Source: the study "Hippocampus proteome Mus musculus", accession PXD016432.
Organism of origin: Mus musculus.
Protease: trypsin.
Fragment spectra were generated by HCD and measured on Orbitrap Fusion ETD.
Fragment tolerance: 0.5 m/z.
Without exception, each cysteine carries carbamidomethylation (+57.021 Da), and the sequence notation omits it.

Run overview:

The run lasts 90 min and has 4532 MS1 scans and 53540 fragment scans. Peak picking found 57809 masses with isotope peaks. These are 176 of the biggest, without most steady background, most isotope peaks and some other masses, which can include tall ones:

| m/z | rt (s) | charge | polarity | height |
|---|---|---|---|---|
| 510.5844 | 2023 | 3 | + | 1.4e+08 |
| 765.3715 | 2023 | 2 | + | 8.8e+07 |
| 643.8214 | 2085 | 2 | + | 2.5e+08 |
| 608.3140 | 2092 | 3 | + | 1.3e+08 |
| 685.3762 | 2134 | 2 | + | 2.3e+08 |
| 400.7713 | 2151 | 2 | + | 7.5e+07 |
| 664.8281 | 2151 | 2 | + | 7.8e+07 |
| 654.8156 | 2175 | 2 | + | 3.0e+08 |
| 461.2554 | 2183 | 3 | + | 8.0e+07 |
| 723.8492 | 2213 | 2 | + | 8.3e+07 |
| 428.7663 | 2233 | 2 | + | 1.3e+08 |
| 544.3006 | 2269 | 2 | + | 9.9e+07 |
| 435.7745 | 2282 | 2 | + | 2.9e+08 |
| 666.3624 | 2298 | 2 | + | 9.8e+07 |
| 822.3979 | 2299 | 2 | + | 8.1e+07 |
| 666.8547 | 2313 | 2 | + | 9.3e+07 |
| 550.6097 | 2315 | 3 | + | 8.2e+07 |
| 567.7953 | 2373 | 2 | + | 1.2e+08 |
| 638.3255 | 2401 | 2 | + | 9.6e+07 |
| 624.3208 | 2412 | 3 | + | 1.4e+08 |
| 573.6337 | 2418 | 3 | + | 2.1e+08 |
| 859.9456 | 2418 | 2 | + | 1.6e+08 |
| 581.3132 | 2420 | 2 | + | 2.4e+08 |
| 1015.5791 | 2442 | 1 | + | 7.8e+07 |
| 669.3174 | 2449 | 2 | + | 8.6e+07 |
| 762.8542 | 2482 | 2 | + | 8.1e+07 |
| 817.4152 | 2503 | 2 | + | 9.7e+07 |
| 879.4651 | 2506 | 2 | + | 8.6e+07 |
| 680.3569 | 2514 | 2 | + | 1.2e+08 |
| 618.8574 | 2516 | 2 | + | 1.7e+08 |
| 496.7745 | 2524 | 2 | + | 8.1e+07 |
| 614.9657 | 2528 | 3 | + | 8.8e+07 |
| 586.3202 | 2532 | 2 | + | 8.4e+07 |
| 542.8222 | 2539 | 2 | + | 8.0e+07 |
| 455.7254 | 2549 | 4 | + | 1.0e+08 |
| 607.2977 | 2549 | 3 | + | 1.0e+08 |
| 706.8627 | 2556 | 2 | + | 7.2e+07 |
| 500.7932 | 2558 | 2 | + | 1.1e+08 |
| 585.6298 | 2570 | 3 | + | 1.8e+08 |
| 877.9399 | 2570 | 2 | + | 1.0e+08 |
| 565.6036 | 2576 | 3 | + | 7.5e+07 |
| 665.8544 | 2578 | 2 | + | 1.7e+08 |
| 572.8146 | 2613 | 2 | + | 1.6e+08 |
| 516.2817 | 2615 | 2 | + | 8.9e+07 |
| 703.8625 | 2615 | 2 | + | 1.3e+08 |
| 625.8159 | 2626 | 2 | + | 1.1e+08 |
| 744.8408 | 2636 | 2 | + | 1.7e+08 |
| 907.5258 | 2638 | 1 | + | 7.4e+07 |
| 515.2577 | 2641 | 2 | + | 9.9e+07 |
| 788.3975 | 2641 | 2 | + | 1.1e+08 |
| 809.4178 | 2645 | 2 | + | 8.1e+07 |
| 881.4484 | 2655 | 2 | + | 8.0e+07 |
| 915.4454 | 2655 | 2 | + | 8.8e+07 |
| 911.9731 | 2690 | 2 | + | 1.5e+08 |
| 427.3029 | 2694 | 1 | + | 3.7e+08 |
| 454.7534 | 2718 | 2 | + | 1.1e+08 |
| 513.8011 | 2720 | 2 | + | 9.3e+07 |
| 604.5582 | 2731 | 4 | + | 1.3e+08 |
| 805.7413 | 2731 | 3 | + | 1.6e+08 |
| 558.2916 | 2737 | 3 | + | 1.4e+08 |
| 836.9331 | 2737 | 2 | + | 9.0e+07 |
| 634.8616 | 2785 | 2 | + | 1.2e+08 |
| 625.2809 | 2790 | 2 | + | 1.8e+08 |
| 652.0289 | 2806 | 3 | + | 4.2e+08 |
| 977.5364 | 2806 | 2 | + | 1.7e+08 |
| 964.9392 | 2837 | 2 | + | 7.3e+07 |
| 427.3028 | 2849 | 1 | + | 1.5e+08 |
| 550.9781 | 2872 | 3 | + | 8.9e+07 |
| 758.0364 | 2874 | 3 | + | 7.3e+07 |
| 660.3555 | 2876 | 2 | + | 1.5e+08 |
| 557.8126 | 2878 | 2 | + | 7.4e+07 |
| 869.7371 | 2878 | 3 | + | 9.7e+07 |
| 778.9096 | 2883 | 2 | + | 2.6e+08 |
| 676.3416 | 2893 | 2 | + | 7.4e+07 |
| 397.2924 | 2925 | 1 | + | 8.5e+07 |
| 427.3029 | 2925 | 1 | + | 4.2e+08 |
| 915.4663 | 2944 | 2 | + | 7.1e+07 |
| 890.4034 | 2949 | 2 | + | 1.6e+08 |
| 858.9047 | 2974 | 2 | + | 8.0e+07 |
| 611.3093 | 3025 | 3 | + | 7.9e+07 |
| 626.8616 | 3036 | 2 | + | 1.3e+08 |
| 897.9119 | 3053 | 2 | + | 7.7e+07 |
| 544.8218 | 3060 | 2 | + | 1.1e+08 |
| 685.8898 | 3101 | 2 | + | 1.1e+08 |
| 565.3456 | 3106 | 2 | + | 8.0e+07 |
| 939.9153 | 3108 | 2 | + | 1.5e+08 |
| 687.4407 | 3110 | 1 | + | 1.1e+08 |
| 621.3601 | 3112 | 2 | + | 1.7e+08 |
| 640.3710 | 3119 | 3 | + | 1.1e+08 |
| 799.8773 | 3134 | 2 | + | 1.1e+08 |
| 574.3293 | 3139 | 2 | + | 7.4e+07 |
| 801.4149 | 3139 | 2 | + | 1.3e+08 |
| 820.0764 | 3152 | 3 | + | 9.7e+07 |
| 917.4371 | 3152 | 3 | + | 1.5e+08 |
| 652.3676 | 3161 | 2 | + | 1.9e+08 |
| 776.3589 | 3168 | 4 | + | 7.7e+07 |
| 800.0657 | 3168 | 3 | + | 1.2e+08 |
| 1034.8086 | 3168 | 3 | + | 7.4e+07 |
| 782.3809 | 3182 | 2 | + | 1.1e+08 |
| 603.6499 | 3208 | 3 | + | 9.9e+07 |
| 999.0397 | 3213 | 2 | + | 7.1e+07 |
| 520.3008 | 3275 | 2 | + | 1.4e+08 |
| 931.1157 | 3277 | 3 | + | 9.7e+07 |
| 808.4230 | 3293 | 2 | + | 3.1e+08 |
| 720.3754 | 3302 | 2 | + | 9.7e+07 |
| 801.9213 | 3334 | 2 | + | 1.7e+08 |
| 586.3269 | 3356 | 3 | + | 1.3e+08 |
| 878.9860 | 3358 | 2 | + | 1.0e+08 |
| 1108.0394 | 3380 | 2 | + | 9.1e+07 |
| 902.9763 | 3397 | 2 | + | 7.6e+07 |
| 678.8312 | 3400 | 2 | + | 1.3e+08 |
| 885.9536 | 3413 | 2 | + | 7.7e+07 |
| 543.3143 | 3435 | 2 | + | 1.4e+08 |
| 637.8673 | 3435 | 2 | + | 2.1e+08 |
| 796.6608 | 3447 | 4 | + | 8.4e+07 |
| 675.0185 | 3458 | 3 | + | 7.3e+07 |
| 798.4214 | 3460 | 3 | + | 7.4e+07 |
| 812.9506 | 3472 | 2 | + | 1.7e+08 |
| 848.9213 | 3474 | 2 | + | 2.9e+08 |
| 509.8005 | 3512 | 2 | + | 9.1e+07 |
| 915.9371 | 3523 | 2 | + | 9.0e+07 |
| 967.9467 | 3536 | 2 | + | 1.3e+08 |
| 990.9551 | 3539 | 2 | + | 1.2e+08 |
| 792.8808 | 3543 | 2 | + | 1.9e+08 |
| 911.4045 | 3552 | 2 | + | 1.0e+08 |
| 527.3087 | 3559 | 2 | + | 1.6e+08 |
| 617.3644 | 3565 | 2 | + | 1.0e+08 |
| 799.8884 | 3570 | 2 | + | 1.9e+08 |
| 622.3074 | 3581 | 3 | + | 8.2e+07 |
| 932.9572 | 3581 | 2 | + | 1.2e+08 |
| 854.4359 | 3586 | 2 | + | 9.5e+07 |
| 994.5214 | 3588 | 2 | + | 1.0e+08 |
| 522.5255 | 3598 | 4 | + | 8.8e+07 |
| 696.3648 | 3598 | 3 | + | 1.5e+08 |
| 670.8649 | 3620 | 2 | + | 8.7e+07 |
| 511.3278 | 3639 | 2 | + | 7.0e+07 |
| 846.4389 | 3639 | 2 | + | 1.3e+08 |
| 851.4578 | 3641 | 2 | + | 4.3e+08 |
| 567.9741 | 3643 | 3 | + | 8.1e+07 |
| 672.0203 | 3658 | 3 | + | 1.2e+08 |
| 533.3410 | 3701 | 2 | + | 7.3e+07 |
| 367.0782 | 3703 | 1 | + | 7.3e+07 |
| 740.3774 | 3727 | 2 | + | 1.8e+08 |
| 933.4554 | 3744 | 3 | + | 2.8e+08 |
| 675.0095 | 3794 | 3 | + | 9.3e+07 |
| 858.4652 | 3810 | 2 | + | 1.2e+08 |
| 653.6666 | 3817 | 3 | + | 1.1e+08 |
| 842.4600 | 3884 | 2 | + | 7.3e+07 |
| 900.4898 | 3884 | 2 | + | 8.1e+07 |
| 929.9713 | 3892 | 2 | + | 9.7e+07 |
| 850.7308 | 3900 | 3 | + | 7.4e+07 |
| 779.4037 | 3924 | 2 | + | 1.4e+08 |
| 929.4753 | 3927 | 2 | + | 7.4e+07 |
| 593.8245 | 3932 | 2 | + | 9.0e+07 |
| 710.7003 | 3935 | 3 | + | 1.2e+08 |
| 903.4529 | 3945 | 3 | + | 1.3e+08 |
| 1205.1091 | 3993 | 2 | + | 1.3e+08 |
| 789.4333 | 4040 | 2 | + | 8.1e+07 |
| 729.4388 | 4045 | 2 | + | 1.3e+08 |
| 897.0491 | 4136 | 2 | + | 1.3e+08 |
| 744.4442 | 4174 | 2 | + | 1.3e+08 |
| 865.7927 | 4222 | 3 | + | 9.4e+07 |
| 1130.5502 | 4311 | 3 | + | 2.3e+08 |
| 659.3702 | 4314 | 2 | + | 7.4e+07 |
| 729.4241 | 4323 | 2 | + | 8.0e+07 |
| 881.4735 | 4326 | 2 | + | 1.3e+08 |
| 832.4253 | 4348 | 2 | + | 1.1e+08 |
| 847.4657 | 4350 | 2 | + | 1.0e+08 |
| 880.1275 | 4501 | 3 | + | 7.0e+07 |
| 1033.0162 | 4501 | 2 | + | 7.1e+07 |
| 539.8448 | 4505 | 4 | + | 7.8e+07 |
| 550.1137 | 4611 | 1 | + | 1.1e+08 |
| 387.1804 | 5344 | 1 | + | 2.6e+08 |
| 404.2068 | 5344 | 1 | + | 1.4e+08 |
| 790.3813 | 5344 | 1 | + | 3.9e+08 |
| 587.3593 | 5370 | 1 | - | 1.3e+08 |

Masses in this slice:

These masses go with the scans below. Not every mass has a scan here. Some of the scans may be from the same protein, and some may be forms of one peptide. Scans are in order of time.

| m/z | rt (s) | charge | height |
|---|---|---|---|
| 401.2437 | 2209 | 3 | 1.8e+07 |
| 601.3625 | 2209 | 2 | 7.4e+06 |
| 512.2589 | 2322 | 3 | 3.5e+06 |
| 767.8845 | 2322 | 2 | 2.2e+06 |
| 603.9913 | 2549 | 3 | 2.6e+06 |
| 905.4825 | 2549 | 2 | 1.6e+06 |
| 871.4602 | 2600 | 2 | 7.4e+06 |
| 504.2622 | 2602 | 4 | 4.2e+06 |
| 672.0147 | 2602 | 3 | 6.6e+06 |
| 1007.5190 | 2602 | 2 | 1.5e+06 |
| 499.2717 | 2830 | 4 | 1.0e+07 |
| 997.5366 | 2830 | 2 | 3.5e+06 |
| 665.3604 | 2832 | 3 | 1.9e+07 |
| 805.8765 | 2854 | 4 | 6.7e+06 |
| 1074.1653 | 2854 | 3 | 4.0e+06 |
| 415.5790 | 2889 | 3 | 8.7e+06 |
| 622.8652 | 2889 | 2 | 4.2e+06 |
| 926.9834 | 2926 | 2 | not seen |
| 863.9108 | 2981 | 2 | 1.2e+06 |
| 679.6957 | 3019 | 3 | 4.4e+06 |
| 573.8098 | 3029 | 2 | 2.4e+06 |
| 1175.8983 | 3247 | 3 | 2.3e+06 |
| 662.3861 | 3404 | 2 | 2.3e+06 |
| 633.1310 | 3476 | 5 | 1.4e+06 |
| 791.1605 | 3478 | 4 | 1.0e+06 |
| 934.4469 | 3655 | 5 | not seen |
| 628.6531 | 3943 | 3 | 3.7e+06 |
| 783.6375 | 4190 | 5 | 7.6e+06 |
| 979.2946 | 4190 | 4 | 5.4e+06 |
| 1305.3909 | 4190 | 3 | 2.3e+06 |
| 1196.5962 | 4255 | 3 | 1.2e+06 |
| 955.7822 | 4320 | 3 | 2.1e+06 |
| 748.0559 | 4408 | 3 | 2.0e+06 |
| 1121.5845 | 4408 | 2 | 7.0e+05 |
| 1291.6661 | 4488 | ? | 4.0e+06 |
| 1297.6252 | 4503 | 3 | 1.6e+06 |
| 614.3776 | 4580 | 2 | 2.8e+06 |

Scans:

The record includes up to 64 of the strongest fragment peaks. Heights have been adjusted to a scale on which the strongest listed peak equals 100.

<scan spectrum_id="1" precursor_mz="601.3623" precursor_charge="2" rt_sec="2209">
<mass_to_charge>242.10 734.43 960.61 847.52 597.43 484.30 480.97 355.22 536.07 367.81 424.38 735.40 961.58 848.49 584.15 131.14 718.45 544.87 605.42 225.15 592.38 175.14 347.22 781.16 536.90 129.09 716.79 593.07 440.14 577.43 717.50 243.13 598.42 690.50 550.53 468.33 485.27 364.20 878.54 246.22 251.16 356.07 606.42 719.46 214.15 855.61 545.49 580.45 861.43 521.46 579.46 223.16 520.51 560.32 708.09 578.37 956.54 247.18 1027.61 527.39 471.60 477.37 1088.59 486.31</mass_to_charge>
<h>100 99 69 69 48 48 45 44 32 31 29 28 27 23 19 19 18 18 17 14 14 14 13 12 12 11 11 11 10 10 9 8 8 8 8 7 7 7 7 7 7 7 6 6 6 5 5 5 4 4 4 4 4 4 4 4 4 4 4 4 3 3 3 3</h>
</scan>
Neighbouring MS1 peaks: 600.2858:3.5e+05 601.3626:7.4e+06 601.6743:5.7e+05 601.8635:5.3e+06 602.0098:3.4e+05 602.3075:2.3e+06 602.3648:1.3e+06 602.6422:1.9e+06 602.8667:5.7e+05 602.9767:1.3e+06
Ion assignments:
* 175.14 = y1
* 214.15 = a2
* 225.15 = b2-NH3
* 242.10 = b2
* 246.22 = y2
* 347.22 = y3
* 355.22 = b3
* 356.07 = b3 isotope
* 367.81 = y6^2+
* 424.38 = y7^2+
* 468.33 = b4
* 480.97 = y8^2+
* 484.30 = y4
* 485.27 = y4 isotope
* 536.07 = y9-H2O^2+
* 544.87 = y9^2+
* 577.43 = a5
* 579.46 = y5-H2O
* 592.38 = precursor-H2O^2+
* 597.43 = y5
* 598.42 = y5 isotope
* 605.42 = b5
* 606.42 = b5 isotope
* 690.50 = a6
* 717.50 = y6-NH3
* 718.45 = b6
* 719.46 = b6 isotope
* 734.43 = y6
* 735.40 = y6 isotope
* 847.52 = y7
* 848.49 = y7 isotope
* 855.61 = b7
* 956.54 = b8
* 960.61 = y8
* 961.58 = y8 isotope
* 1027.61 = b9
* 1088.59 = y9
ID: LQILHIHTAR
Confidence: 99%
Other candidates: n/a

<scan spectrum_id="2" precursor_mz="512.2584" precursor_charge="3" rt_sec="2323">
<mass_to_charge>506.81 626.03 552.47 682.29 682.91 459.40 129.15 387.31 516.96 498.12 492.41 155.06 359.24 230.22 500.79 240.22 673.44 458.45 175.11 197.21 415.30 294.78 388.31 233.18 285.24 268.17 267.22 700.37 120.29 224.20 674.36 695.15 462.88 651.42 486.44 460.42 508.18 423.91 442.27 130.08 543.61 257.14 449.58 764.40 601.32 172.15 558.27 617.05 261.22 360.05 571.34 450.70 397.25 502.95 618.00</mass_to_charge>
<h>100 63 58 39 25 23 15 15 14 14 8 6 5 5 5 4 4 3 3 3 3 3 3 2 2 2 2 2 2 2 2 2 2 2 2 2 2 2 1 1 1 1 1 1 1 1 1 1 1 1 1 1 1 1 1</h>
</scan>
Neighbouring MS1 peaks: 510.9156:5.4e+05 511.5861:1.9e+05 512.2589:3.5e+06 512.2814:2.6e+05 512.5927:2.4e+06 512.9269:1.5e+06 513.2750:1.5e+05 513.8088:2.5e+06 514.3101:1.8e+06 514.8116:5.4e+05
Ion assignments:
* 120.29 = imm(F)
* 175.11 = y1
* 230.22 = y3^2+
* 267.22 = b2-H2O
* 268.17 = b2-NH3
* 285.24 = b2
* 294.78 = y4^2+
* 359.24 = y5^2+
* 459.40 = y3 or y7^2+
* 516.96 = y8^2+
* 552.47 = y9^2+
* 626.03 = y10^2+
* 673.44 = y11-H2O^2+
* 682.29 = y11^2+
* 700.37 = y5-NH3
ID: (carb)-KLFADAEEEQRR
Confidence: 90%
Other candidates: n/a

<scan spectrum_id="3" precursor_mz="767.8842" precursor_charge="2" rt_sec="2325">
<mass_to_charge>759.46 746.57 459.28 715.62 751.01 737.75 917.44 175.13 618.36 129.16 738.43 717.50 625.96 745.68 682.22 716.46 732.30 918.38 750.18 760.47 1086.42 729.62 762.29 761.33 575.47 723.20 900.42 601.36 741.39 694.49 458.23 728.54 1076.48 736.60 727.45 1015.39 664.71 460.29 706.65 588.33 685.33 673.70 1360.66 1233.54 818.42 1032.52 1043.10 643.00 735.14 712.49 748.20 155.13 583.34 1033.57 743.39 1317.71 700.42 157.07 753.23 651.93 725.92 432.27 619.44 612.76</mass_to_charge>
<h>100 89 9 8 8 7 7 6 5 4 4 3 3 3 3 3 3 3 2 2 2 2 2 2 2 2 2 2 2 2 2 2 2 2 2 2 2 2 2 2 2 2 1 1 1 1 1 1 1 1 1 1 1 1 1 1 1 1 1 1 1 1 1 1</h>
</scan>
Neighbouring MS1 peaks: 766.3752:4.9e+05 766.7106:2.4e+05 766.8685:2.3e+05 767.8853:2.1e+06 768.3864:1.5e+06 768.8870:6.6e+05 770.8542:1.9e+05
The same neutral mass as scan 2, in a different charge state and at about the same time. The peaks in common include scan 2's y1, y10^2+ and y11^2+.
Ion assignments:
* 175.13 = y1
* 459.28 = y3
* 460.29 = y3 isotope
* 618.36 = b5
* 619.44 = b5 isotope
* 625.96 = y10^2+
* 682.22 = y11^2+
* 717.50 = y5
* 818.42 = b7
* 917.44 = y7
* 918.38 = y7 isotope
* 1086.42 = y9-NH3
ID: (carb)-KLFADAEEEQRR
Confidence: 80%
Other candidates: K(carb)LFADAEEEQRR (confidence 5%)

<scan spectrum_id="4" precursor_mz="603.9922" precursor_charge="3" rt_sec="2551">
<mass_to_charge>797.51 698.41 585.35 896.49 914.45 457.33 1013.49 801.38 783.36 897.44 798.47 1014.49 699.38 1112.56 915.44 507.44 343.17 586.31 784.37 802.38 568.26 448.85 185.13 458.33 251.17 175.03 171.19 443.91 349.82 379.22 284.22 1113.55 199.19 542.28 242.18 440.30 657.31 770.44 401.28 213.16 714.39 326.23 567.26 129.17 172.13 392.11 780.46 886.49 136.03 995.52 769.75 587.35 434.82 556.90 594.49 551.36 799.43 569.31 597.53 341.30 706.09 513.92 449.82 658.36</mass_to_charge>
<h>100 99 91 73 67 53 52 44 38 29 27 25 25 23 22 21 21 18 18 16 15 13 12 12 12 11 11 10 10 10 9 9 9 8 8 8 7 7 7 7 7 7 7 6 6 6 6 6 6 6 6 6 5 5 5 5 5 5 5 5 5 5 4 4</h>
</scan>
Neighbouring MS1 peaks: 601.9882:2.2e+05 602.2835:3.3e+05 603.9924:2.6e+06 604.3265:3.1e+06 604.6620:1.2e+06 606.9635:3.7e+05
Ion assignments:
* 136.03 = imm(Y)
* 175.03 = y1
* 251.17 = b2
* 326.23 = y3-NH3
* 343.17 = y3
* 349.82 = y6^2+
* 379.22 = b3
* 401.28 = b7^2+
* 448.85 = y8^2+ or b8-H2O^2+
* 457.33 = y4
* 458.33 = y4 isotope
* 507.44 = b9^2+
* 542.28 = b4
* 556.90 = b10^2+
* 567.26 = y5-H2O
* 568.26 = y5-NH3 or y11-H2O^2+
* 585.35 = y5
* 586.31 = y5 isotope
* 657.31 = b5
* 698.41 = y6
* 699.38 = y6 isotope
* 714.39 = b6
* 783.36 = b7-H2O or b14^2+
* 797.51 = y7
* 798.47 = y7 isotope
* 801.38 = b7
* 802.38 = b7 isotope
* 896.49 = y8
* 897.44 = y8 isotope
* 914.45 = b8
* 915.44 = b8 isotope
* 995.52 = b9-H2O
* 1013.49 = b9
* 1014.49 = b9 isotope
* 1112.56 = b10
* 1113.55 = b10 isotope
ID: LHQYDGSIVVIQNPAR
Confidence: 99%
Other candidates: n/a

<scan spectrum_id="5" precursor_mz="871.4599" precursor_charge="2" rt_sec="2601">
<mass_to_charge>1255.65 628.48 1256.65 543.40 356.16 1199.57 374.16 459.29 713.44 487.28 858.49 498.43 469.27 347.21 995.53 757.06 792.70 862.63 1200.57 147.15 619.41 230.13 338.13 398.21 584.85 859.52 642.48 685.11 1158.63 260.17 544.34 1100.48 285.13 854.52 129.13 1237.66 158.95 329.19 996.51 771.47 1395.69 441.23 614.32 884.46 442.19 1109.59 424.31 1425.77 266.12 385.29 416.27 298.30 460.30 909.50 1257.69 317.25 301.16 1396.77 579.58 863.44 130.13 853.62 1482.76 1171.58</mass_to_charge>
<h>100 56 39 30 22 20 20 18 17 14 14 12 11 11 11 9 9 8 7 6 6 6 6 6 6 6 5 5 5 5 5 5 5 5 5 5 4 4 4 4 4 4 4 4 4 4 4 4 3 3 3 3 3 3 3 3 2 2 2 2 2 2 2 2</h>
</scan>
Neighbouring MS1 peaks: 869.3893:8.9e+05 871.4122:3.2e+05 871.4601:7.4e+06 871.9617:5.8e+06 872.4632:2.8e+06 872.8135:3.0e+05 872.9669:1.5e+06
Ion assignments:
* 129.13 = y1-H2O
* 147.15 = y1
* 158.95 = b2
* 230.13 = b3
* 260.17 = y2
* 317.25 = b4
* 329.19 = y3-H2O
* 347.21 = y3
* 356.16 = b5-H2O
* 374.16 = b5
* 459.29 = a6
* 469.27 = b6-H2O
* 487.28 = b6
* 498.43 = y9^2+
* 543.40 = y5
* 544.34 = y5 isotope
* 628.48 = y11^2+
* 642.48 = y6
* 685.11 = y12^2+
* 713.44 = y13^2+
* 757.06 = y14^2+
* 771.47 = y7
* 792.70 = y15^2+
* 858.49 = y8
* 859.52 = y8 isotope
* 862.63 = precursor-H2O^2+
* 884.46 = b9
* 995.53 = y9
* 996.51 = y9 isotope
* 1100.48 = b11
* 1158.63 = y10
* 1171.58 = a12
* 1199.57 = b12
* 1200.57 = b12 isotope
* 1237.66 = y11-H2O
* 1255.65 = y11
* 1256.65 = y11 isotope
* 1395.69 = b14
* 1396.77 = b14 isotope
* 1425.77 = y13
* 1482.76 = b15
ID: SAASGIPYHSEVPVSLK
Confidence: 99%
Other candidates: n/a

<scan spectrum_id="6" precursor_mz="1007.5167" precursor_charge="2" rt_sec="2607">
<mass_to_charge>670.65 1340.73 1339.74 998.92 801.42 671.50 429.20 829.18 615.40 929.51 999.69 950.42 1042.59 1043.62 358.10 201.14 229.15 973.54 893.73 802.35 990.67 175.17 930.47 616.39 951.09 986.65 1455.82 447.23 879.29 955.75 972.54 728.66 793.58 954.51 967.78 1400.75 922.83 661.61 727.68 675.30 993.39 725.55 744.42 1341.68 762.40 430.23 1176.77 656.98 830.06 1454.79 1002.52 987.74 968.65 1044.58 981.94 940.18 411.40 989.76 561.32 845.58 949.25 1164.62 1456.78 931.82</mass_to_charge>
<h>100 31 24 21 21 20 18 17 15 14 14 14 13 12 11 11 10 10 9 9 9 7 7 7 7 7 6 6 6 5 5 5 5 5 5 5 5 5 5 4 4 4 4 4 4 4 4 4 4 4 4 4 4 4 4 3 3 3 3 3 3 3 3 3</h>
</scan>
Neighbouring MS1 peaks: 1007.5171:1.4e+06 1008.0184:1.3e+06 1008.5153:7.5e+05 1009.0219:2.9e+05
Ion assignments:
* 175.17 = y1
* 201.14 = a2
* 229.15 = b2
* 358.10 = b3
* 429.20 = b4
* 447.23 = y4
* 615.40 = y6
* 616.39 = y6 isotope
* 670.65 = y13^2+
* 675.30 = b6
* 793.58 = y15^2+
* 801.42 = y8
* 802.35 = y8 isotope
* 829.18 = y16^2+
* 893.73 = y17^2+
* 929.51 = y9
* 930.47 = y9 isotope
* 950.42 = y18^2+
* 954.51 = b9-H2O
* 972.54 = b9
* 1042.59 = y10
* 1339.74 = y13
* 1454.79 = y14
ID: DIEAMDPSILKGEPASGKR
Confidence: 99%
Other candidates: n/a

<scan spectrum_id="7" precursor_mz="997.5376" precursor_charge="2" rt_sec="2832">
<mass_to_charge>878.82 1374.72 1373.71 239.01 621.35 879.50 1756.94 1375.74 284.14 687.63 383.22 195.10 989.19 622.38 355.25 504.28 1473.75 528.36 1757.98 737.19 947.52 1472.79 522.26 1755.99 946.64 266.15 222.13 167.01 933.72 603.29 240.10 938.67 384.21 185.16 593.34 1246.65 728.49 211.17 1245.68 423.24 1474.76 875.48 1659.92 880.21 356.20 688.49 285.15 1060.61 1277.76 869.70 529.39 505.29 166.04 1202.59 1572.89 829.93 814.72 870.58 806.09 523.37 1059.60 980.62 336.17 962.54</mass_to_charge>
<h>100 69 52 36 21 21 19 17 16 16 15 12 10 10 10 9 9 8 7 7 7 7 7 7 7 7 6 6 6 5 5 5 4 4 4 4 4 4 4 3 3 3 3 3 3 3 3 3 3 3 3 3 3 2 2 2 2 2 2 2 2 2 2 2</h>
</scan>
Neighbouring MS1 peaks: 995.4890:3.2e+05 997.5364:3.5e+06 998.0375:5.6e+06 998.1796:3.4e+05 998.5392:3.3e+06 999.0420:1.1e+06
Ion assignments:
* 211.17 = a2
* 222.13 = b2-NH3
* 239.01 = b2
* 336.17 = b3
* 423.24 = b4
* 504.28 = b5-H2O
* 522.26 = b5
* 523.37 = b5 isotope
* 528.36 = y4
* 529.39 = y4 isotope
* 593.34 = a6
* 603.29 = b6-H2O
* 621.35 = b6
* 622.38 = b6 isotope
* 687.63 = y12^2+
* 728.49 = y6
* 829.93 = y15^2+
* 875.48 = y7
* 878.82 = y16^2+
* 946.64 = y8
* 1059.60 = y9
* 1202.59 = y10-NH3
* 1373.71 = y12
* 1472.79 = y13
* 1755.99 = y16
ID: THPSVVPGCIAFSLPQRK
Confidence: 99%
Other candidates: n/a

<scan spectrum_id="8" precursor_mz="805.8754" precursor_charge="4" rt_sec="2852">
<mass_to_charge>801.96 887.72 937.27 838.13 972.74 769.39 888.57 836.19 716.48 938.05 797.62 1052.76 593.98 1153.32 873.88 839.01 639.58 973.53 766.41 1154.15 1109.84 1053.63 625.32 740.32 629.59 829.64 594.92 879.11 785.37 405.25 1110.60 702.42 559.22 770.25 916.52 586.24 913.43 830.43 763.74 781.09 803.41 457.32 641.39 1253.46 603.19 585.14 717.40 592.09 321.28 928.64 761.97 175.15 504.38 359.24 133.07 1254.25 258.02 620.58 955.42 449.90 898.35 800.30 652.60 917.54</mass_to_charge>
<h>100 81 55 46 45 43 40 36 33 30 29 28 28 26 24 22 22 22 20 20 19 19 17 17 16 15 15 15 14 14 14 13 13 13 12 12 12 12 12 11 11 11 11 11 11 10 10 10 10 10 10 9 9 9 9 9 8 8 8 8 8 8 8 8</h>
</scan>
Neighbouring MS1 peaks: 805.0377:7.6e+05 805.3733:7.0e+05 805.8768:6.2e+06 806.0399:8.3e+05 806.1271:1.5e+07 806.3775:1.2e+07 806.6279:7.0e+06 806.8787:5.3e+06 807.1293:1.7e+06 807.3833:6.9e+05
Ion assignments:
* 133.07 = a1
* 175.15 = y1
* 258.02 = b2
* 321.28 = y5^2+
* 359.24 = b3
* 405.25 = y3
* 457.32 = y8^2+
* 504.38 = y4
* 559.22 = y14^3+ or b10^2+
* 585.14 = b5-H2O
* 592.09 = y15^3+
* 603.19 = b5
* 625.32 = y16^3+
* 641.39 = y5
* 652.60 = y11^2+
* 716.48 = b6 or y12^2+
* 740.32 = y19^3+
* 769.39 = y6
* 770.25 = y6 isotope
* 781.09 = y13^2+
* 785.37 = b7-H2O
* 803.41 = b7
* 836.19 = y22^3+
* 838.13 = y14^2+
* 887.72 = y15^2+
* 898.35 = b8-H2O
* 913.43 = y8
* 916.52 = b8 or y24^3+
* 937.27 = y16^2+
* 972.74 = y17^2+
* 1052.76 = y18^2+
* 1109.84 = y19^2+
* 1153.32 = y20^2+
* 1253.46 = y22^2+
ID: CPTDELSLSNCAVVNEKDFQSGQHVMVR
Confidence: 99%
Other candidates: n/a

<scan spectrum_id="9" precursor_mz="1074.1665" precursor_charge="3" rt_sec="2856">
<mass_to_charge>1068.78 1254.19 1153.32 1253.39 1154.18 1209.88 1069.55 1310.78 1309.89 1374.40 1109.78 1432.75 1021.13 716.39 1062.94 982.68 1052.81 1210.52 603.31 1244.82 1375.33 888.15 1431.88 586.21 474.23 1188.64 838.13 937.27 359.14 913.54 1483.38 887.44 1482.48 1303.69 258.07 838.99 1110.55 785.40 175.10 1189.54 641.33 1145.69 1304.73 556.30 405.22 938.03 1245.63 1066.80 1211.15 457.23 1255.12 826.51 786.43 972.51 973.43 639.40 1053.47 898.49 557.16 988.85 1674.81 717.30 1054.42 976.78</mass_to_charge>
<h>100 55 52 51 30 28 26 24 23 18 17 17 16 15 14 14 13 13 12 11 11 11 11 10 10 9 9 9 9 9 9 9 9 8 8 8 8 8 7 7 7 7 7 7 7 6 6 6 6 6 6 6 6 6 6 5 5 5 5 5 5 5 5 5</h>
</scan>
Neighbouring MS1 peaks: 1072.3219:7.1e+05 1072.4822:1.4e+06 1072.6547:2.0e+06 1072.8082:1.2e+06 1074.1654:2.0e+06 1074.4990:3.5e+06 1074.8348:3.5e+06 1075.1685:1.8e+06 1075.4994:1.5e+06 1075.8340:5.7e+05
The same neutral mass as scan 8, at another charge and at about the same time. Shared peaks include scan 8's y14^2+, y15^2+, y16^2+, y17^2+, y18^2+, y19^2+, y20^2+ and y22^2+.
Ion assignments:
* 175.10 = y1
* 258.07 = b2
* 359.14 = b3
* 405.22 = y3
* 474.23 = b4
* 603.31 = b5
* 641.33 = y5
* 716.39 = b6
* 717.30 = b6 isotope
* 785.40 = b7-H2O
* 826.51 = y7
* 838.13 = y14^2+
* 887.44 = y15^2+
* 898.49 = b8-H2O
* 913.54 = y8
* 937.27 = y16^2+
* 972.51 = y17^2+
* 988.85 = y26^3+
* 1021.13 = y27^3+
* 1052.81 = y18^2+
* 1109.78 = y19^2+
* 1145.69 = b20-H2O^2+
* 1153.32 = y20^2+
* 1188.64 = y10
* 1189.54 = y10 isotope
* 1209.88 = y21^2+
* 1253.39 = y22^2+
* 1303.69 = y11
* 1304.73 = y11 isotope
* 1309.89 = y23^2+
* 1374.40 = y24^2+
* 1431.88 = y12 or y25^2+
* 1482.48 = y26^2+
* 1674.81 = y14
ID: CPTDELSLSNCAVVNEKDFQSGQHVMVR
Confidence: 99%
Other candidates: n/a

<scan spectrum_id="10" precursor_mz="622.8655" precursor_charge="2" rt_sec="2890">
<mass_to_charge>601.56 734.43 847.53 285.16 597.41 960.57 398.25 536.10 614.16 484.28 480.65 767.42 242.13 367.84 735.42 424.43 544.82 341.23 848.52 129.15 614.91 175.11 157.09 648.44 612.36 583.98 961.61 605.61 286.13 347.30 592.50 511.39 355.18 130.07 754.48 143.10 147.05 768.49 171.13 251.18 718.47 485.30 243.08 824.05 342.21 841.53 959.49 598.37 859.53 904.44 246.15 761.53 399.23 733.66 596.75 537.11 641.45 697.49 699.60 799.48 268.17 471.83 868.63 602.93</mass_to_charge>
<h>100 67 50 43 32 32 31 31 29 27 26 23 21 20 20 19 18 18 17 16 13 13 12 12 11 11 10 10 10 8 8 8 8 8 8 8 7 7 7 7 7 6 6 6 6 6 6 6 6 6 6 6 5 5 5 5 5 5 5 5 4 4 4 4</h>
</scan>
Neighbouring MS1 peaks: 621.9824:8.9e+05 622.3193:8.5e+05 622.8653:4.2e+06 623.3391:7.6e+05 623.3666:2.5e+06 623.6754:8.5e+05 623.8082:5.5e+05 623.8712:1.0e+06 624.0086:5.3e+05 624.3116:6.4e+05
Relative to scan 1, the neutral mass is about 43.01 Da heavier. Shared peaks include scan 1's y4, y5, y6, y6^2+, y7, y7^2+, y8 and y9^2+. Shifted by that mass: scan 1's b2 to 285.16, b3 to 398.25, b4 to 511.39, b5 to 648.44, b6 to 761.53.
Ion assignments:
* 129.15 = a1
* 157.09 = b1
* 175.11 = y1
* 246.15 = y2
* 268.17 = b2-NH3
* 285.16 = b2
* 347.30 = y3
* 367.84 = y6^2+
* 398.25 = b3
* 399.23 = b3 isotope
* 424.43 = y7^2+
* 484.28 = y4
* 485.30 = y4 isotope
* 511.39 = b4
* 536.10 = b9^2+ or y9-H2O^2+
* 544.82 = y9^2+
* 597.41 = y5
* 598.37 = y5 isotope
* 614.16 = precursor-H2O^2+
* 648.44 = b5
* 734.43 = y6
* 735.42 = y6 isotope
* 761.53 = b6
* 847.53 = y7
* 848.52 = y7 isotope
* 960.57 = y8
* 961.61 = y8 isotope
ID: (carb)-LQILHIHTAR
Confidence: 85%
Other candidates: n/a

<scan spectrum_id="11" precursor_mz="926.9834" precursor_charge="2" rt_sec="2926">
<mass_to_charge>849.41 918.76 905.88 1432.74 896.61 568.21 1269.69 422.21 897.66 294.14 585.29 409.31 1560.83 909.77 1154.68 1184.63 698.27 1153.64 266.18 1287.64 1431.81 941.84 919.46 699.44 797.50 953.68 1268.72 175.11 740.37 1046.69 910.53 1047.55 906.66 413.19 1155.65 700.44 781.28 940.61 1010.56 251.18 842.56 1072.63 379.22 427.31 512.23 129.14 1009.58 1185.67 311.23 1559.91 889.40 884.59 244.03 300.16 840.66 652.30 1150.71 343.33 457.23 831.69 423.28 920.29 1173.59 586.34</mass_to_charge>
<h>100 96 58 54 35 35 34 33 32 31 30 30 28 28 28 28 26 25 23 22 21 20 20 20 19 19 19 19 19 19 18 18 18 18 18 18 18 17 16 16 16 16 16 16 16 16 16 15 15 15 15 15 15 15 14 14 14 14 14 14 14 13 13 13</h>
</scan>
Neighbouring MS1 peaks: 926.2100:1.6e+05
Against scan 4, the neutral mass is about 43.00 Da heavier. The peaks in common include that scan's y1, y3, y4, y6, y7 and y8. Moved by the same mass: that scan's b2 to 294.14, b3 to 422.21.
Ion assignments:
* 129.14 = a1
* 175.11 = y1
* 266.18 = a2
* 294.14 = b2
* 343.33 = y3
* 422.21 = b3
* 457.23 = y4
* 568.21 = b4-NH3
* 585.29 = y5 or b4
* 698.27 = y6
* 740.37 = b6-NH3
* 797.50 = y7
* 849.41 = y15^2+
* 896.61 = y8
* 1009.58 = y9
* 1153.64 = y11
* 1268.72 = y12
* 1431.81 = y13
* 1559.91 = y14
ID: (carb)-LHQYDGSIVVIQNPAR
Confidence: 90%
Other candidates: n/a

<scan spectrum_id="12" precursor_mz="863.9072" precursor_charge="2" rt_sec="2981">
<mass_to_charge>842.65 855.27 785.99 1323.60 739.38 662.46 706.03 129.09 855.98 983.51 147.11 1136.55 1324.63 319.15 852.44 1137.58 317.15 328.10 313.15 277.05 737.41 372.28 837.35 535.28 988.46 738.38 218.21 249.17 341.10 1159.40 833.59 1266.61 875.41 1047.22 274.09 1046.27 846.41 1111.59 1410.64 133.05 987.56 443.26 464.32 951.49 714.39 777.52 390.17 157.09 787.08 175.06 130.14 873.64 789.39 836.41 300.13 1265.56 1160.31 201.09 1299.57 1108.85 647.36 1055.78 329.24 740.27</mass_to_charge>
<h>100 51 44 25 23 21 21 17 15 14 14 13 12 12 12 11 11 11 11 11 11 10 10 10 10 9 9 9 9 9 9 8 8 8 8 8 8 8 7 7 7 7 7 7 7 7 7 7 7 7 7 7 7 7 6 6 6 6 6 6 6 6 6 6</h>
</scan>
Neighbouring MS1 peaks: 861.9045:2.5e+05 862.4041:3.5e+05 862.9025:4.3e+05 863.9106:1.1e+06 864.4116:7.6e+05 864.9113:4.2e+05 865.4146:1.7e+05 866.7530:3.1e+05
Ion assignments:
* 129.09 = a1 or y1-H2O
* 147.11 = y1
* 157.09 = b1
* 201.09 = y2-NH3
* 218.21 = y2
* 300.13 = b2-NH3
* 317.15 = b2
* 319.15 = y3
* 535.28 = y5
* 662.46 = y12^2+
* 706.03 = y13^2+
* 739.38 = y7
* 740.27 = y7 isotope
* 785.99 = y14^2+
* 852.44 = y8
* 855.27 = precursor-H2O^2+
* 875.41 = b7
* 983.51 = y9
* 988.46 = b8
* 1111.59 = y10
* 1323.60 = y12
* 1324.63 = y12 isotope
* 1410.64 = y13
ID: (carb)-ICSPDKMIGFSETAK
Confidence: 85%
Other candidates: n/a

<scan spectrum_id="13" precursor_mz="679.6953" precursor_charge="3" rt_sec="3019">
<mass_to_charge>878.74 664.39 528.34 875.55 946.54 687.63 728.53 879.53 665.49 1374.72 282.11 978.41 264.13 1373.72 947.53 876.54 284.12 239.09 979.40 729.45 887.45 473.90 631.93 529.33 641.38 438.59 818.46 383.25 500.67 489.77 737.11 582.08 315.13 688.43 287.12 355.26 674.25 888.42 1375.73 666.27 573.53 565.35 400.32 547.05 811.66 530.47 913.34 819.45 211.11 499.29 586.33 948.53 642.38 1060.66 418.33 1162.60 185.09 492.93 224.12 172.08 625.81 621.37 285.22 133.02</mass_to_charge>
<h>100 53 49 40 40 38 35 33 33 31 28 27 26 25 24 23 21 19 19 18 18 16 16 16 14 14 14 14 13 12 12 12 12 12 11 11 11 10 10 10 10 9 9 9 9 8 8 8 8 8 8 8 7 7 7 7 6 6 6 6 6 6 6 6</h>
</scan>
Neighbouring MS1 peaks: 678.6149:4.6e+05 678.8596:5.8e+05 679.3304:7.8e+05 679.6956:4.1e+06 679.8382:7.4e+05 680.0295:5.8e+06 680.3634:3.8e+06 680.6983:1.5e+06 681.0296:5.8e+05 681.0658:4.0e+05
Against scan 7, this peptide measures about 43.00 Da heavier. The peaks in common include that scan's y4, y6, y7, y8, y12, y12^2+ and y16^2+. Moved by the same mass: scan 7's b2 to 282.11, b5 to 565.35, b6 to 664.39.
Ion assignments:
* 264.13 = b2-H2O
* 282.11 = b2
* 473.90 = y8^2+
* 489.77 = b9^2+
* 528.34 = y4
* 529.33 = y4 isotope
* 565.35 = b5
* 582.08 = b11^2+
* 586.33 = y16^3+
* 631.93 = y17^3+
* 641.38 = y5
* 642.38 = y5 isotope
* 664.39 = b6
* 687.63 = y12^2+
* 728.53 = y6
* 729.45 = y6 isotope
* 737.11 = y13^2+
* 818.46 = b8
* 819.45 = b8 isotope
* 875.55 = y7
* 876.54 = y7 isotope
* 878.74 = y16^2+
* 946.54 = y8
* 947.53 = y8 isotope
* 978.41 = b9
* 979.40 = b9 isotope
* 1162.60 = b11
* 1373.72 = y12
ID: (carb)-THPSVVPGCIAFSLPQRK
Confidence: 75%
Other candidates: n/a

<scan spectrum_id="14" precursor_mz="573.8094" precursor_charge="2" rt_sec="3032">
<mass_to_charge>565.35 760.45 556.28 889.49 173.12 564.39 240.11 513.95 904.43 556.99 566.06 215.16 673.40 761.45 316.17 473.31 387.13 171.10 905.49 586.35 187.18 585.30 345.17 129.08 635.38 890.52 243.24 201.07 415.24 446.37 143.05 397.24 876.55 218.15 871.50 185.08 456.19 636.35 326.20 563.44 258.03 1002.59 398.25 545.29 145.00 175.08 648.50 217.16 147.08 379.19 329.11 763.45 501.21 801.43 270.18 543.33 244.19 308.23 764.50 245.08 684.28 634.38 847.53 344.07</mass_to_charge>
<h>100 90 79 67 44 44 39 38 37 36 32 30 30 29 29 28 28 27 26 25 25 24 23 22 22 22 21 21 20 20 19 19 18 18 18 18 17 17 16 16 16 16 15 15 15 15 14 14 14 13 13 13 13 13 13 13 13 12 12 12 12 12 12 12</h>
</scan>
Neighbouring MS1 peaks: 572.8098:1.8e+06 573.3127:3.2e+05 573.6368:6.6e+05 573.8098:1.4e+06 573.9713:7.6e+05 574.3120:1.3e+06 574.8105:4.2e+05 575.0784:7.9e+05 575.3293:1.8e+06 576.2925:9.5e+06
Ion assignments:
* 145.00 = b1
* 175.08 = y1
* 240.11 = b2-H2O
* 258.03 = b2
* 270.18 = y2-H2O
* 345.17 = y3
* 387.13 = b3
* 456.19 = b4-H2O
* 473.31 = y4
* 543.33 = b5-H2O
* 564.39 = precursor-H2O^2+
* 586.35 = y5
* 673.40 = y6
* 760.45 = y7
* 761.45 = y7 isotope
* 871.50 = y8-H2O
* 889.49 = y8
* 890.52 = y8 isotope
* 1002.59 = y9
ID: (carb)-TLESSIQGLR
Confidence: 90%
Other candidates: n/a

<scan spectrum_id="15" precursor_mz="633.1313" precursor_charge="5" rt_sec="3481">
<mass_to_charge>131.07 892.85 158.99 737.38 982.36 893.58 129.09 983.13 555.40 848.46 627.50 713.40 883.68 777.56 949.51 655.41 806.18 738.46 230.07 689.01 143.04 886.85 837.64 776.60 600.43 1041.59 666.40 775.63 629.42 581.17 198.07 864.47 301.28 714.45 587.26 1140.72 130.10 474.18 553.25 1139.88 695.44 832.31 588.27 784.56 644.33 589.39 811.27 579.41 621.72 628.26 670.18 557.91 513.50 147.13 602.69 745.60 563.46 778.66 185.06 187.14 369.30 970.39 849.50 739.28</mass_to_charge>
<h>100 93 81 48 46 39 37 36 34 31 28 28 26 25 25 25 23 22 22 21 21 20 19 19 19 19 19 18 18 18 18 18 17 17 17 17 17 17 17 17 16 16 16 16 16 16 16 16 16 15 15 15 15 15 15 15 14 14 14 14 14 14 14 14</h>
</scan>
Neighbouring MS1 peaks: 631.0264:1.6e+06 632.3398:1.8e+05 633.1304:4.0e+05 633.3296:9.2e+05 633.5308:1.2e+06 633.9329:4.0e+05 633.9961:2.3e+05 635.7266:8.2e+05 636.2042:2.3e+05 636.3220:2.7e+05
Compared with scan 5, this peptide measures about 1419.71 Da heavier. The peaks in common include that scan's b2, b3 and y1.
Ion assignments:
* 129.09 = y1-H2O
* 131.07 = a2
* 147.13 = y1
* 158.99 = b2
* 230.07 = b3
* 369.30 = y6^2+
* 553.25 = y4
* 563.46 = y9^2+
* 600.43 = b12^2+
* 655.41 = y11^2+ or y17^3+
* 666.40 = y5
* 737.38 = y6
* 738.46 = y6 isotope
* 892.85 = y23^3+
* 982.36 = y17^2+
* 1139.88 = y20^2+
ID: SAASGIPYHSEVPVSLKEAICEVALDYKK
Confidence: 99%
Other candidates: n/a

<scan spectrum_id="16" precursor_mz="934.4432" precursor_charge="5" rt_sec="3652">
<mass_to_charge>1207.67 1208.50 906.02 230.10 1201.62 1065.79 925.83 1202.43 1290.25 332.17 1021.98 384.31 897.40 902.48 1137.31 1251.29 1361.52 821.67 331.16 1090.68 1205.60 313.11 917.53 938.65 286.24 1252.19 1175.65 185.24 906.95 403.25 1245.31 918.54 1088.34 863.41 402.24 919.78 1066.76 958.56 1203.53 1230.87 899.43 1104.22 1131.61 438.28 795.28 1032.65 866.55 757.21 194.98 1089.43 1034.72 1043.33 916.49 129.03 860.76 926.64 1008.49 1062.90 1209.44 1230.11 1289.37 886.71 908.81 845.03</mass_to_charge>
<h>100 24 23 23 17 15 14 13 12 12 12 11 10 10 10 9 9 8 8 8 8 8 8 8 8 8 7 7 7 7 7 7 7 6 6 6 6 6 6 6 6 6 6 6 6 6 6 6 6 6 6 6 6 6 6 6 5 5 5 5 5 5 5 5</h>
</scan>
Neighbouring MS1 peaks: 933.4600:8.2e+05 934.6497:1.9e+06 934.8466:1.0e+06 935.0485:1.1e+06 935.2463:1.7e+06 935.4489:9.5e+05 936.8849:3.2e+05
Ion assignments:
* 230.10 = b2
* 313.11 = b3-H2O
* 331.16 = b3
* 384.31 = b4-H2O
* 402.24 = b4
* 438.28 = y3
* 899.43 = b9-H2O
* 917.53 = b9
* 1065.79 = y26^3+
* 1088.34 = y8
* 1137.31 = y28^3+
* 1205.60 = y19^2+
* 1207.67 = y30^3+
* 1251.29 = y31^3+
* 1361.52 = b13
ID: TQTAIASEDMPN(deam)TLTEAEKLLTQHENIKNEIDNYEEDYQK
Confidence: 45%
Other candidates: TQTAIASEDMPNTLTEAEKLLTQHENIKN(deam)EIDNYEEDYQK (confidence 10%); TQTAIASEDMPNTLTEAEKLLTQHENIKNEIDNYEEDYQK isolated at M+1 (confidence 10%); TQTAIASEDMPNTLTEAEKLLTQHEN(deam)IKNEIDNYEEDYQK (confidence 5%)

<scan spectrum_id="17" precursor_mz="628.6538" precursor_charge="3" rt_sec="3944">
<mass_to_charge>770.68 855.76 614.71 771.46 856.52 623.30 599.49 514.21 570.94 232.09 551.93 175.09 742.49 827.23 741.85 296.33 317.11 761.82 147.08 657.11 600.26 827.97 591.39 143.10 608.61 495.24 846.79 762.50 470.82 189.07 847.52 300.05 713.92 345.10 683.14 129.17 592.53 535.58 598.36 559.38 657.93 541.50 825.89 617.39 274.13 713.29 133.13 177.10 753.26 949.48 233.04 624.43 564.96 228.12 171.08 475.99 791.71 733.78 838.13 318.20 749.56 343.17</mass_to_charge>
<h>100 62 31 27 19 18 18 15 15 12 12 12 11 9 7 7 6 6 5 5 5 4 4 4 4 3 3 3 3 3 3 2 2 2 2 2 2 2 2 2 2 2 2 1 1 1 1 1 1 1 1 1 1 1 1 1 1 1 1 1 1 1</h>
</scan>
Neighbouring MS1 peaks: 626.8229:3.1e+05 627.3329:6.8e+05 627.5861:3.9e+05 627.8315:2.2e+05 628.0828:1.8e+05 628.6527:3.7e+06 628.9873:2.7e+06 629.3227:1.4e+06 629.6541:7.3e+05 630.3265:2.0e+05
Ion assignments:
* 147.08 = a1
* 175.09 = y1 or b1
* 232.09 = b2
* 296.33 = y4^2+
* 317.11 = a3
* 345.10 = b3
* 470.82 = y7^2+
* 495.24 = y12^3+
* 514.21 = y13^3+
* 551.93 = y14^3+
* 570.94 = y15^3+ or b15^3+
* 591.39 = y4
* 592.53 = y4 isotope
* 599.49 = y9^2+
* 657.11 = y10^2+
* 741.85 = y12^2+
* 770.68 = y13^2+
* 827.23 = y14^2+
* 855.76 = y15^2+ or b15^2+
ID: (carb)-MGIGGLDKEFSDIFRR
Confidence: 85%
Other candidates: n/a

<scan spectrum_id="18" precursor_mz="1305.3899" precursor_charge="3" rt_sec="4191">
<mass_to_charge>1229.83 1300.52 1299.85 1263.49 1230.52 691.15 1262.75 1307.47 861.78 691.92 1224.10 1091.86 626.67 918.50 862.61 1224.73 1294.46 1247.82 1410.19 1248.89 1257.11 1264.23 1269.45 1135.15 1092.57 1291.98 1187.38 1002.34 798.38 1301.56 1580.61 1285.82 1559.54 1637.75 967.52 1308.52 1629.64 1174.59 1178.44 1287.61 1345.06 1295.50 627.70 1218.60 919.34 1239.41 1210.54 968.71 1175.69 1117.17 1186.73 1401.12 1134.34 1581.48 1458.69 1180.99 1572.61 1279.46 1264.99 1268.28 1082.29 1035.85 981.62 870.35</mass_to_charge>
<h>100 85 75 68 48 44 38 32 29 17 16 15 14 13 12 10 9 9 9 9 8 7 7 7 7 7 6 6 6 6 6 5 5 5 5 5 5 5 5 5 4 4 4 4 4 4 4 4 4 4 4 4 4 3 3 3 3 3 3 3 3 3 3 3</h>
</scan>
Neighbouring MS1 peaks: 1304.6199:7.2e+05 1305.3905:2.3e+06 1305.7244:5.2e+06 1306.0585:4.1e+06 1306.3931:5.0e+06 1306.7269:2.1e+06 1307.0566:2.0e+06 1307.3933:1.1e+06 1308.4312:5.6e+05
Ion assignments:
* 626.67 = y11^2+
* 691.15 = y12^2+
* 798.38 = y7
* 861.78 = y15^2+
* 967.52 = y17^2+
* 1091.86 = y29^3+
* 1218.60 = y21^2+
* 1229.83 = y33^3+
* 1410.19 = y25^2+
* 1580.61 = y28^2+
ID: IDGVEQLNNILVIGMTNRPDLIDEALLRPGRLEVK
Confidence: 90%
Other candidates: n/a

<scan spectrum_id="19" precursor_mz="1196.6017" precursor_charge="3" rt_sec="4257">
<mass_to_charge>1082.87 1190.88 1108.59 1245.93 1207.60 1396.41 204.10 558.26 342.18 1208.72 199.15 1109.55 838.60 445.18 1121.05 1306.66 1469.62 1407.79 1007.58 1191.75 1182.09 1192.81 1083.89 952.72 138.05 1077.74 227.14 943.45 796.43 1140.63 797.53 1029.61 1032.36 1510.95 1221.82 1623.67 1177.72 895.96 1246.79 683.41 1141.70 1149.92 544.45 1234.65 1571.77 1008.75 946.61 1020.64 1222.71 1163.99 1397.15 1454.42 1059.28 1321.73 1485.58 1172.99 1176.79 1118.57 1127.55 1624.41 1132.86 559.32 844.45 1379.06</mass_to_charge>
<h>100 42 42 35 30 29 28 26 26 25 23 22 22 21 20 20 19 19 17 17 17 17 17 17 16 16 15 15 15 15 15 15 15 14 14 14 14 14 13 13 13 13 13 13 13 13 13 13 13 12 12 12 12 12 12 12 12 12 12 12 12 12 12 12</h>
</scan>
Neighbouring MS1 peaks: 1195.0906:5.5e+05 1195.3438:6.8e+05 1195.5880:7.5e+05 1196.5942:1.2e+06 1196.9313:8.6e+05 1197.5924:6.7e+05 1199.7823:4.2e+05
Ion assignments:
* 199.15 = a2
* 227.14 = b2
* 342.18 = b3
* 544.45 = y4
* 683.41 = b6
* 796.43 = b7
* 844.45 = y6
* 895.96 = b16^2+
* 943.45 = b17-H2O^2+
* 952.72 = b17^2+
* 1007.58 = y7
* 1008.75 = y7 isotope
* 1082.87 = y27^3+
* 1108.59 = y8
* 1109.55 = y8 isotope
* 1121.05 = y28^3+
* 1190.88 = b21^2+
* 1207.60 = y9
* 1208.72 = y9 isotope
* 1234.65 = b11
* 1245.93 = y20^2+
* 1306.66 = y10
* 1396.41 = y23^2+
* 1469.62 = y11
* 1623.67 = y27^2+
ID: LLDPEDISVDHPDEKSIITYVVTYYHYFSK isolated at M+1
Confidence: 90%
Other candidates: n/a

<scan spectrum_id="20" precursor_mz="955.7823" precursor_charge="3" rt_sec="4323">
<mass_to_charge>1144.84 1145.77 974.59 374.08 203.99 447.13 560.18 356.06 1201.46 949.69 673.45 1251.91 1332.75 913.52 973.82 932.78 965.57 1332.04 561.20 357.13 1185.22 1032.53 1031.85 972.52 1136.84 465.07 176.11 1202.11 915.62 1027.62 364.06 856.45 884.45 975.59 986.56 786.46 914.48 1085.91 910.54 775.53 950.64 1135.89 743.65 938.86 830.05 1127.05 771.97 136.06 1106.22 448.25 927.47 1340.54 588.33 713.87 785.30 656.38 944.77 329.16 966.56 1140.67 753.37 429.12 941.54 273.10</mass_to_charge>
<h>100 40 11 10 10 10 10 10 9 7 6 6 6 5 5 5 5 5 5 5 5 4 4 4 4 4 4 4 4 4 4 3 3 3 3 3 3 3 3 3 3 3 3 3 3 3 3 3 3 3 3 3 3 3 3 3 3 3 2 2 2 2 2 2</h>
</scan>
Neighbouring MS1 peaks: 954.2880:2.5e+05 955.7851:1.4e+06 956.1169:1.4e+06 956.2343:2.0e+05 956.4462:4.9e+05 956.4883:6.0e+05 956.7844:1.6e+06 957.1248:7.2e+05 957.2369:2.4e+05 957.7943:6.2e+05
Ion assignments:
* 136.06 = imm(Y)
* 176.11 = a1
* 203.99 = b1
* 364.06 = b2
* 447.13 = b3-H2O
* 448.25 = b3-H2O isotope
* 465.07 = b3
* 560.18 = b4-H2O
* 561.20 = b4-H2O isotope
* 656.38 = y6-NH3
* 673.45 = y6
* 775.53 = y13^2+
* 949.69 = y8
* 950.64 = y8 isotope
* 1140.67 = b18^2+
* 1144.84 = y19^2+
* 1201.46 = y20^2+
* 1251.91 = y21^2+
ID: (carb)-CCTLPEDQRLPCVEDYLSAILNR
Confidence: 90%
Other candidates: n/a

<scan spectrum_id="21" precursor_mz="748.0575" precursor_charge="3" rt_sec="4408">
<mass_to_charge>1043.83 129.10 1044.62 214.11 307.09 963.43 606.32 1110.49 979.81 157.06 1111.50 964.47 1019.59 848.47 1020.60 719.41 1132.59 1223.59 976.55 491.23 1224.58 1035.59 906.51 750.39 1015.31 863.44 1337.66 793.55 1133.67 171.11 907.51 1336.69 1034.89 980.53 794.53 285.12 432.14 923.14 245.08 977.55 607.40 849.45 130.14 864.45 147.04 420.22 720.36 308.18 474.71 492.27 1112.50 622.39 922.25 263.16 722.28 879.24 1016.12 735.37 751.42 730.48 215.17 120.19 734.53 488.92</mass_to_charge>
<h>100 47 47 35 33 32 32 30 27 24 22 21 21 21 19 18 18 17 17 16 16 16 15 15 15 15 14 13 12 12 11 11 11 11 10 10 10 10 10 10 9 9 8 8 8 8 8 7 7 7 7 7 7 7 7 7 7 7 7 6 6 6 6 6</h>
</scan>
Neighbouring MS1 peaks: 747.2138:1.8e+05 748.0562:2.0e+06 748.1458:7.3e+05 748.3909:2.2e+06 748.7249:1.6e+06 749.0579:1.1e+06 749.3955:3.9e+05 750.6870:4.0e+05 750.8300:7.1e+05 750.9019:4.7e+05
Ion assignments:
* 120.19 = imm(F)
* 129.10 = a1 or y1-H2O
* 147.04 = y1
* 157.06 = b1
* 214.11 = b2
* 285.12 = b3
* 307.09 = y2
* 420.22 = y3
* 491.23 = y4
* 492.27 = y4 isotope
* 606.32 = y5
* 607.40 = y5 isotope
* 719.41 = y6
* 720.36 = y6 isotope
* 848.47 = y7
* 849.45 = y7 isotope
* 879.24 = y15^2+
* 906.51 = b9
* 907.51 = b9 isotope
* 963.43 = y8
* 964.47 = y8 isotope
* 979.81 = y17^2+
* 1015.31 = y18^2+
* 1019.59 = b10
* 1043.83 = y19^2+
* 1110.49 = y9
* 1111.50 = y9 isotope
* 1132.59 = b11
* 1133.67 = b11 isotope
* 1223.59 = y10
* 1224.58 = y10 isotope
* 1336.69 = y11
ID: (carb)-LGANSGLHIIIFDEIDAICK
Confidence: 85%
Other candidates: n/a

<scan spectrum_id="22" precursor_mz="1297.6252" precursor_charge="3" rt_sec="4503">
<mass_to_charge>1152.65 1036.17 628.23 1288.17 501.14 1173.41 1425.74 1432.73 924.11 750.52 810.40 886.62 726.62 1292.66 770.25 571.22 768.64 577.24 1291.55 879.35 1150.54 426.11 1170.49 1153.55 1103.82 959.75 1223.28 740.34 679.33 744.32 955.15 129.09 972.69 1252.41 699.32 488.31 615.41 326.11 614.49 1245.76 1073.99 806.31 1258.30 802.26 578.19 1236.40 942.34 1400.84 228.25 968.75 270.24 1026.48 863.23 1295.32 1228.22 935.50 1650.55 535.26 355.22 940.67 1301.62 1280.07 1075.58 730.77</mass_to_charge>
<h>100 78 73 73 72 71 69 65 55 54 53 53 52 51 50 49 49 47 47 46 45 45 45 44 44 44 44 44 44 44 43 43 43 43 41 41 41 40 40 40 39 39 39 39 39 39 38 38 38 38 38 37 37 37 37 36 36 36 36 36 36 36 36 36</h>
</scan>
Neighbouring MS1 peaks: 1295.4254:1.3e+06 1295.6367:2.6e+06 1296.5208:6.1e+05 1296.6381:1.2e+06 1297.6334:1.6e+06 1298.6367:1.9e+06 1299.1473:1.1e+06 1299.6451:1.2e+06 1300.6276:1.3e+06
Ion assignments: none made
ID: no reliable match

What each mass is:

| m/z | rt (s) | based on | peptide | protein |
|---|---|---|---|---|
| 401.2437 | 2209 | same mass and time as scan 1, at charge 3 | LQILHIHTAR | Nsf |
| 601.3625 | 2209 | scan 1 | LQILHIHTAR | Nsf |
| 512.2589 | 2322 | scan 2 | (carb)-KLFADAEEEQRR | Nsf |
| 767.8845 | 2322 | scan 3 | (carb)-KLFADAEEEQRR (site uncertain) | Nsf |
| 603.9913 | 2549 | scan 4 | LHQYDGSIVVIQNPAR | Cadm4 |
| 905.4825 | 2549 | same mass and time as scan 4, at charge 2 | LHQYDGSIVVIQNPAR | Cadm4 |
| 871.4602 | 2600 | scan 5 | SAASGIPYHSEVPVSLK | Sptbn1 |
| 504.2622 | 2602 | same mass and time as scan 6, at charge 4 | DIEAMDPSILKGEPASGKR | Nsf |
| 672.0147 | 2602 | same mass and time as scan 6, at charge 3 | DIEAMDPSILKGEPASGKR | Nsf |
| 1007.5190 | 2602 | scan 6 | DIEAMDPSILKGEPASGKR | Nsf |
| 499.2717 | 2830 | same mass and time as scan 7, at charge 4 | THPSVVPGCIAFSLPQRK | Nsf |
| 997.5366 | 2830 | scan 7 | THPSVVPGCIAFSLPQRK | Nsf |
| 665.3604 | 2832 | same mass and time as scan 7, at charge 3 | THPSVVPGCIAFSLPQRK | Nsf |
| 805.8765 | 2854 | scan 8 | CPTDELSLSNCAVVNEKDFQSGQHVMVR | Nsf |
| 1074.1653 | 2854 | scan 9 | CPTDELSLSNCAVVNEKDFQSGQHVMVR | Nsf |
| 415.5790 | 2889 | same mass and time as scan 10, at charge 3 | (carb)-LQILHIHTAR | Nsf |
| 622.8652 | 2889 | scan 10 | (carb)-LQILHIHTAR | Nsf |
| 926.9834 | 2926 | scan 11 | (carb)-LHQYDGSIVVIQNPAR | Cadm4 |
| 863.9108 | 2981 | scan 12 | (carb)-ICSPDKMIGFSETAK | Nsf |
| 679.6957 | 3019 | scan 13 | (carb)-THPSVVPGCIAFSLPQRK (uncertain) | Nsf, if the peptide is right |
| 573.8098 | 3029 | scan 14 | (carb)-TLESSIQGLR | Arpc1a |
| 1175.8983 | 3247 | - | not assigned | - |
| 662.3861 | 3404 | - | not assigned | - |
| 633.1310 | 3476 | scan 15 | SAASGIPYHSEVPVSLKEAICEVALDYKK | Sptbn1 |
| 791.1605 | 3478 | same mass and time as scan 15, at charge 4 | SAASGIPYHSEVPVSLKEAICEVALDYKK | Sptbn1 |
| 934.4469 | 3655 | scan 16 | TQTAIASEDMPN(deam)TLTEAEKLLTQHENIKNEIDNYEEDYQK (only a guess) | Sptbn1, if the peptide is right |
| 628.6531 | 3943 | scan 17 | (carb)-MGIGGLDKEFSDIFRR | Nsf |
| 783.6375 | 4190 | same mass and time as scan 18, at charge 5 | IDGVEQLNNILVIGMTNRPDLIDEALLRPGRLEVK | Nsf |
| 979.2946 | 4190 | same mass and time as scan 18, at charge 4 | IDGVEQLNNILVIGMTNRPDLIDEALLRPGRLEVK | Nsf |
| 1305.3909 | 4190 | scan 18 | IDGVEQLNNILVIGMTNRPDLIDEALLRPGRLEVK | Nsf |
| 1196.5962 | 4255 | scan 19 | LLDPEDISVDHPDEKSIITYVVTYYHYFSK isolated at M+1 | Sptbn1 |
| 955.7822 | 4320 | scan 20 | (carb)-CCTLPEDQRLPCVEDYLSAILNR | Alb |
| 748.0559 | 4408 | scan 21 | (carb)-LGANSGLHIIIFDEIDAICK | Nsf |
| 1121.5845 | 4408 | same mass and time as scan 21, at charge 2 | (carb)-LGANSGLHIIIFDEIDAICK | Nsf |
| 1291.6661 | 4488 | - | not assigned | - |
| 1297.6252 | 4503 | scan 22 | not assigned | - |
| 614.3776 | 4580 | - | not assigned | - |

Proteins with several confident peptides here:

- Scans 1, 2, 3, 6, 7, 8, 9, 10, 12, 17, 18 and 21: 9 peptides of Vesicle-fusing ATPase (Nsf, P46460). These scans cover residues 11-38, 51-68, 151-169, 218-233, 304-335, 358-392, 404-413 and 567-581 of its 744 residues. Scan 13 may belong here too.
- Scans 5, 15 and 19: 3 peptides of Spectrin beta chain, non-erythrocytic 1 (Sptbn1, Q62261). These scans cover residues 250-279 and 2241-2269 of its 2363 residues. Scan 16 may belong here too.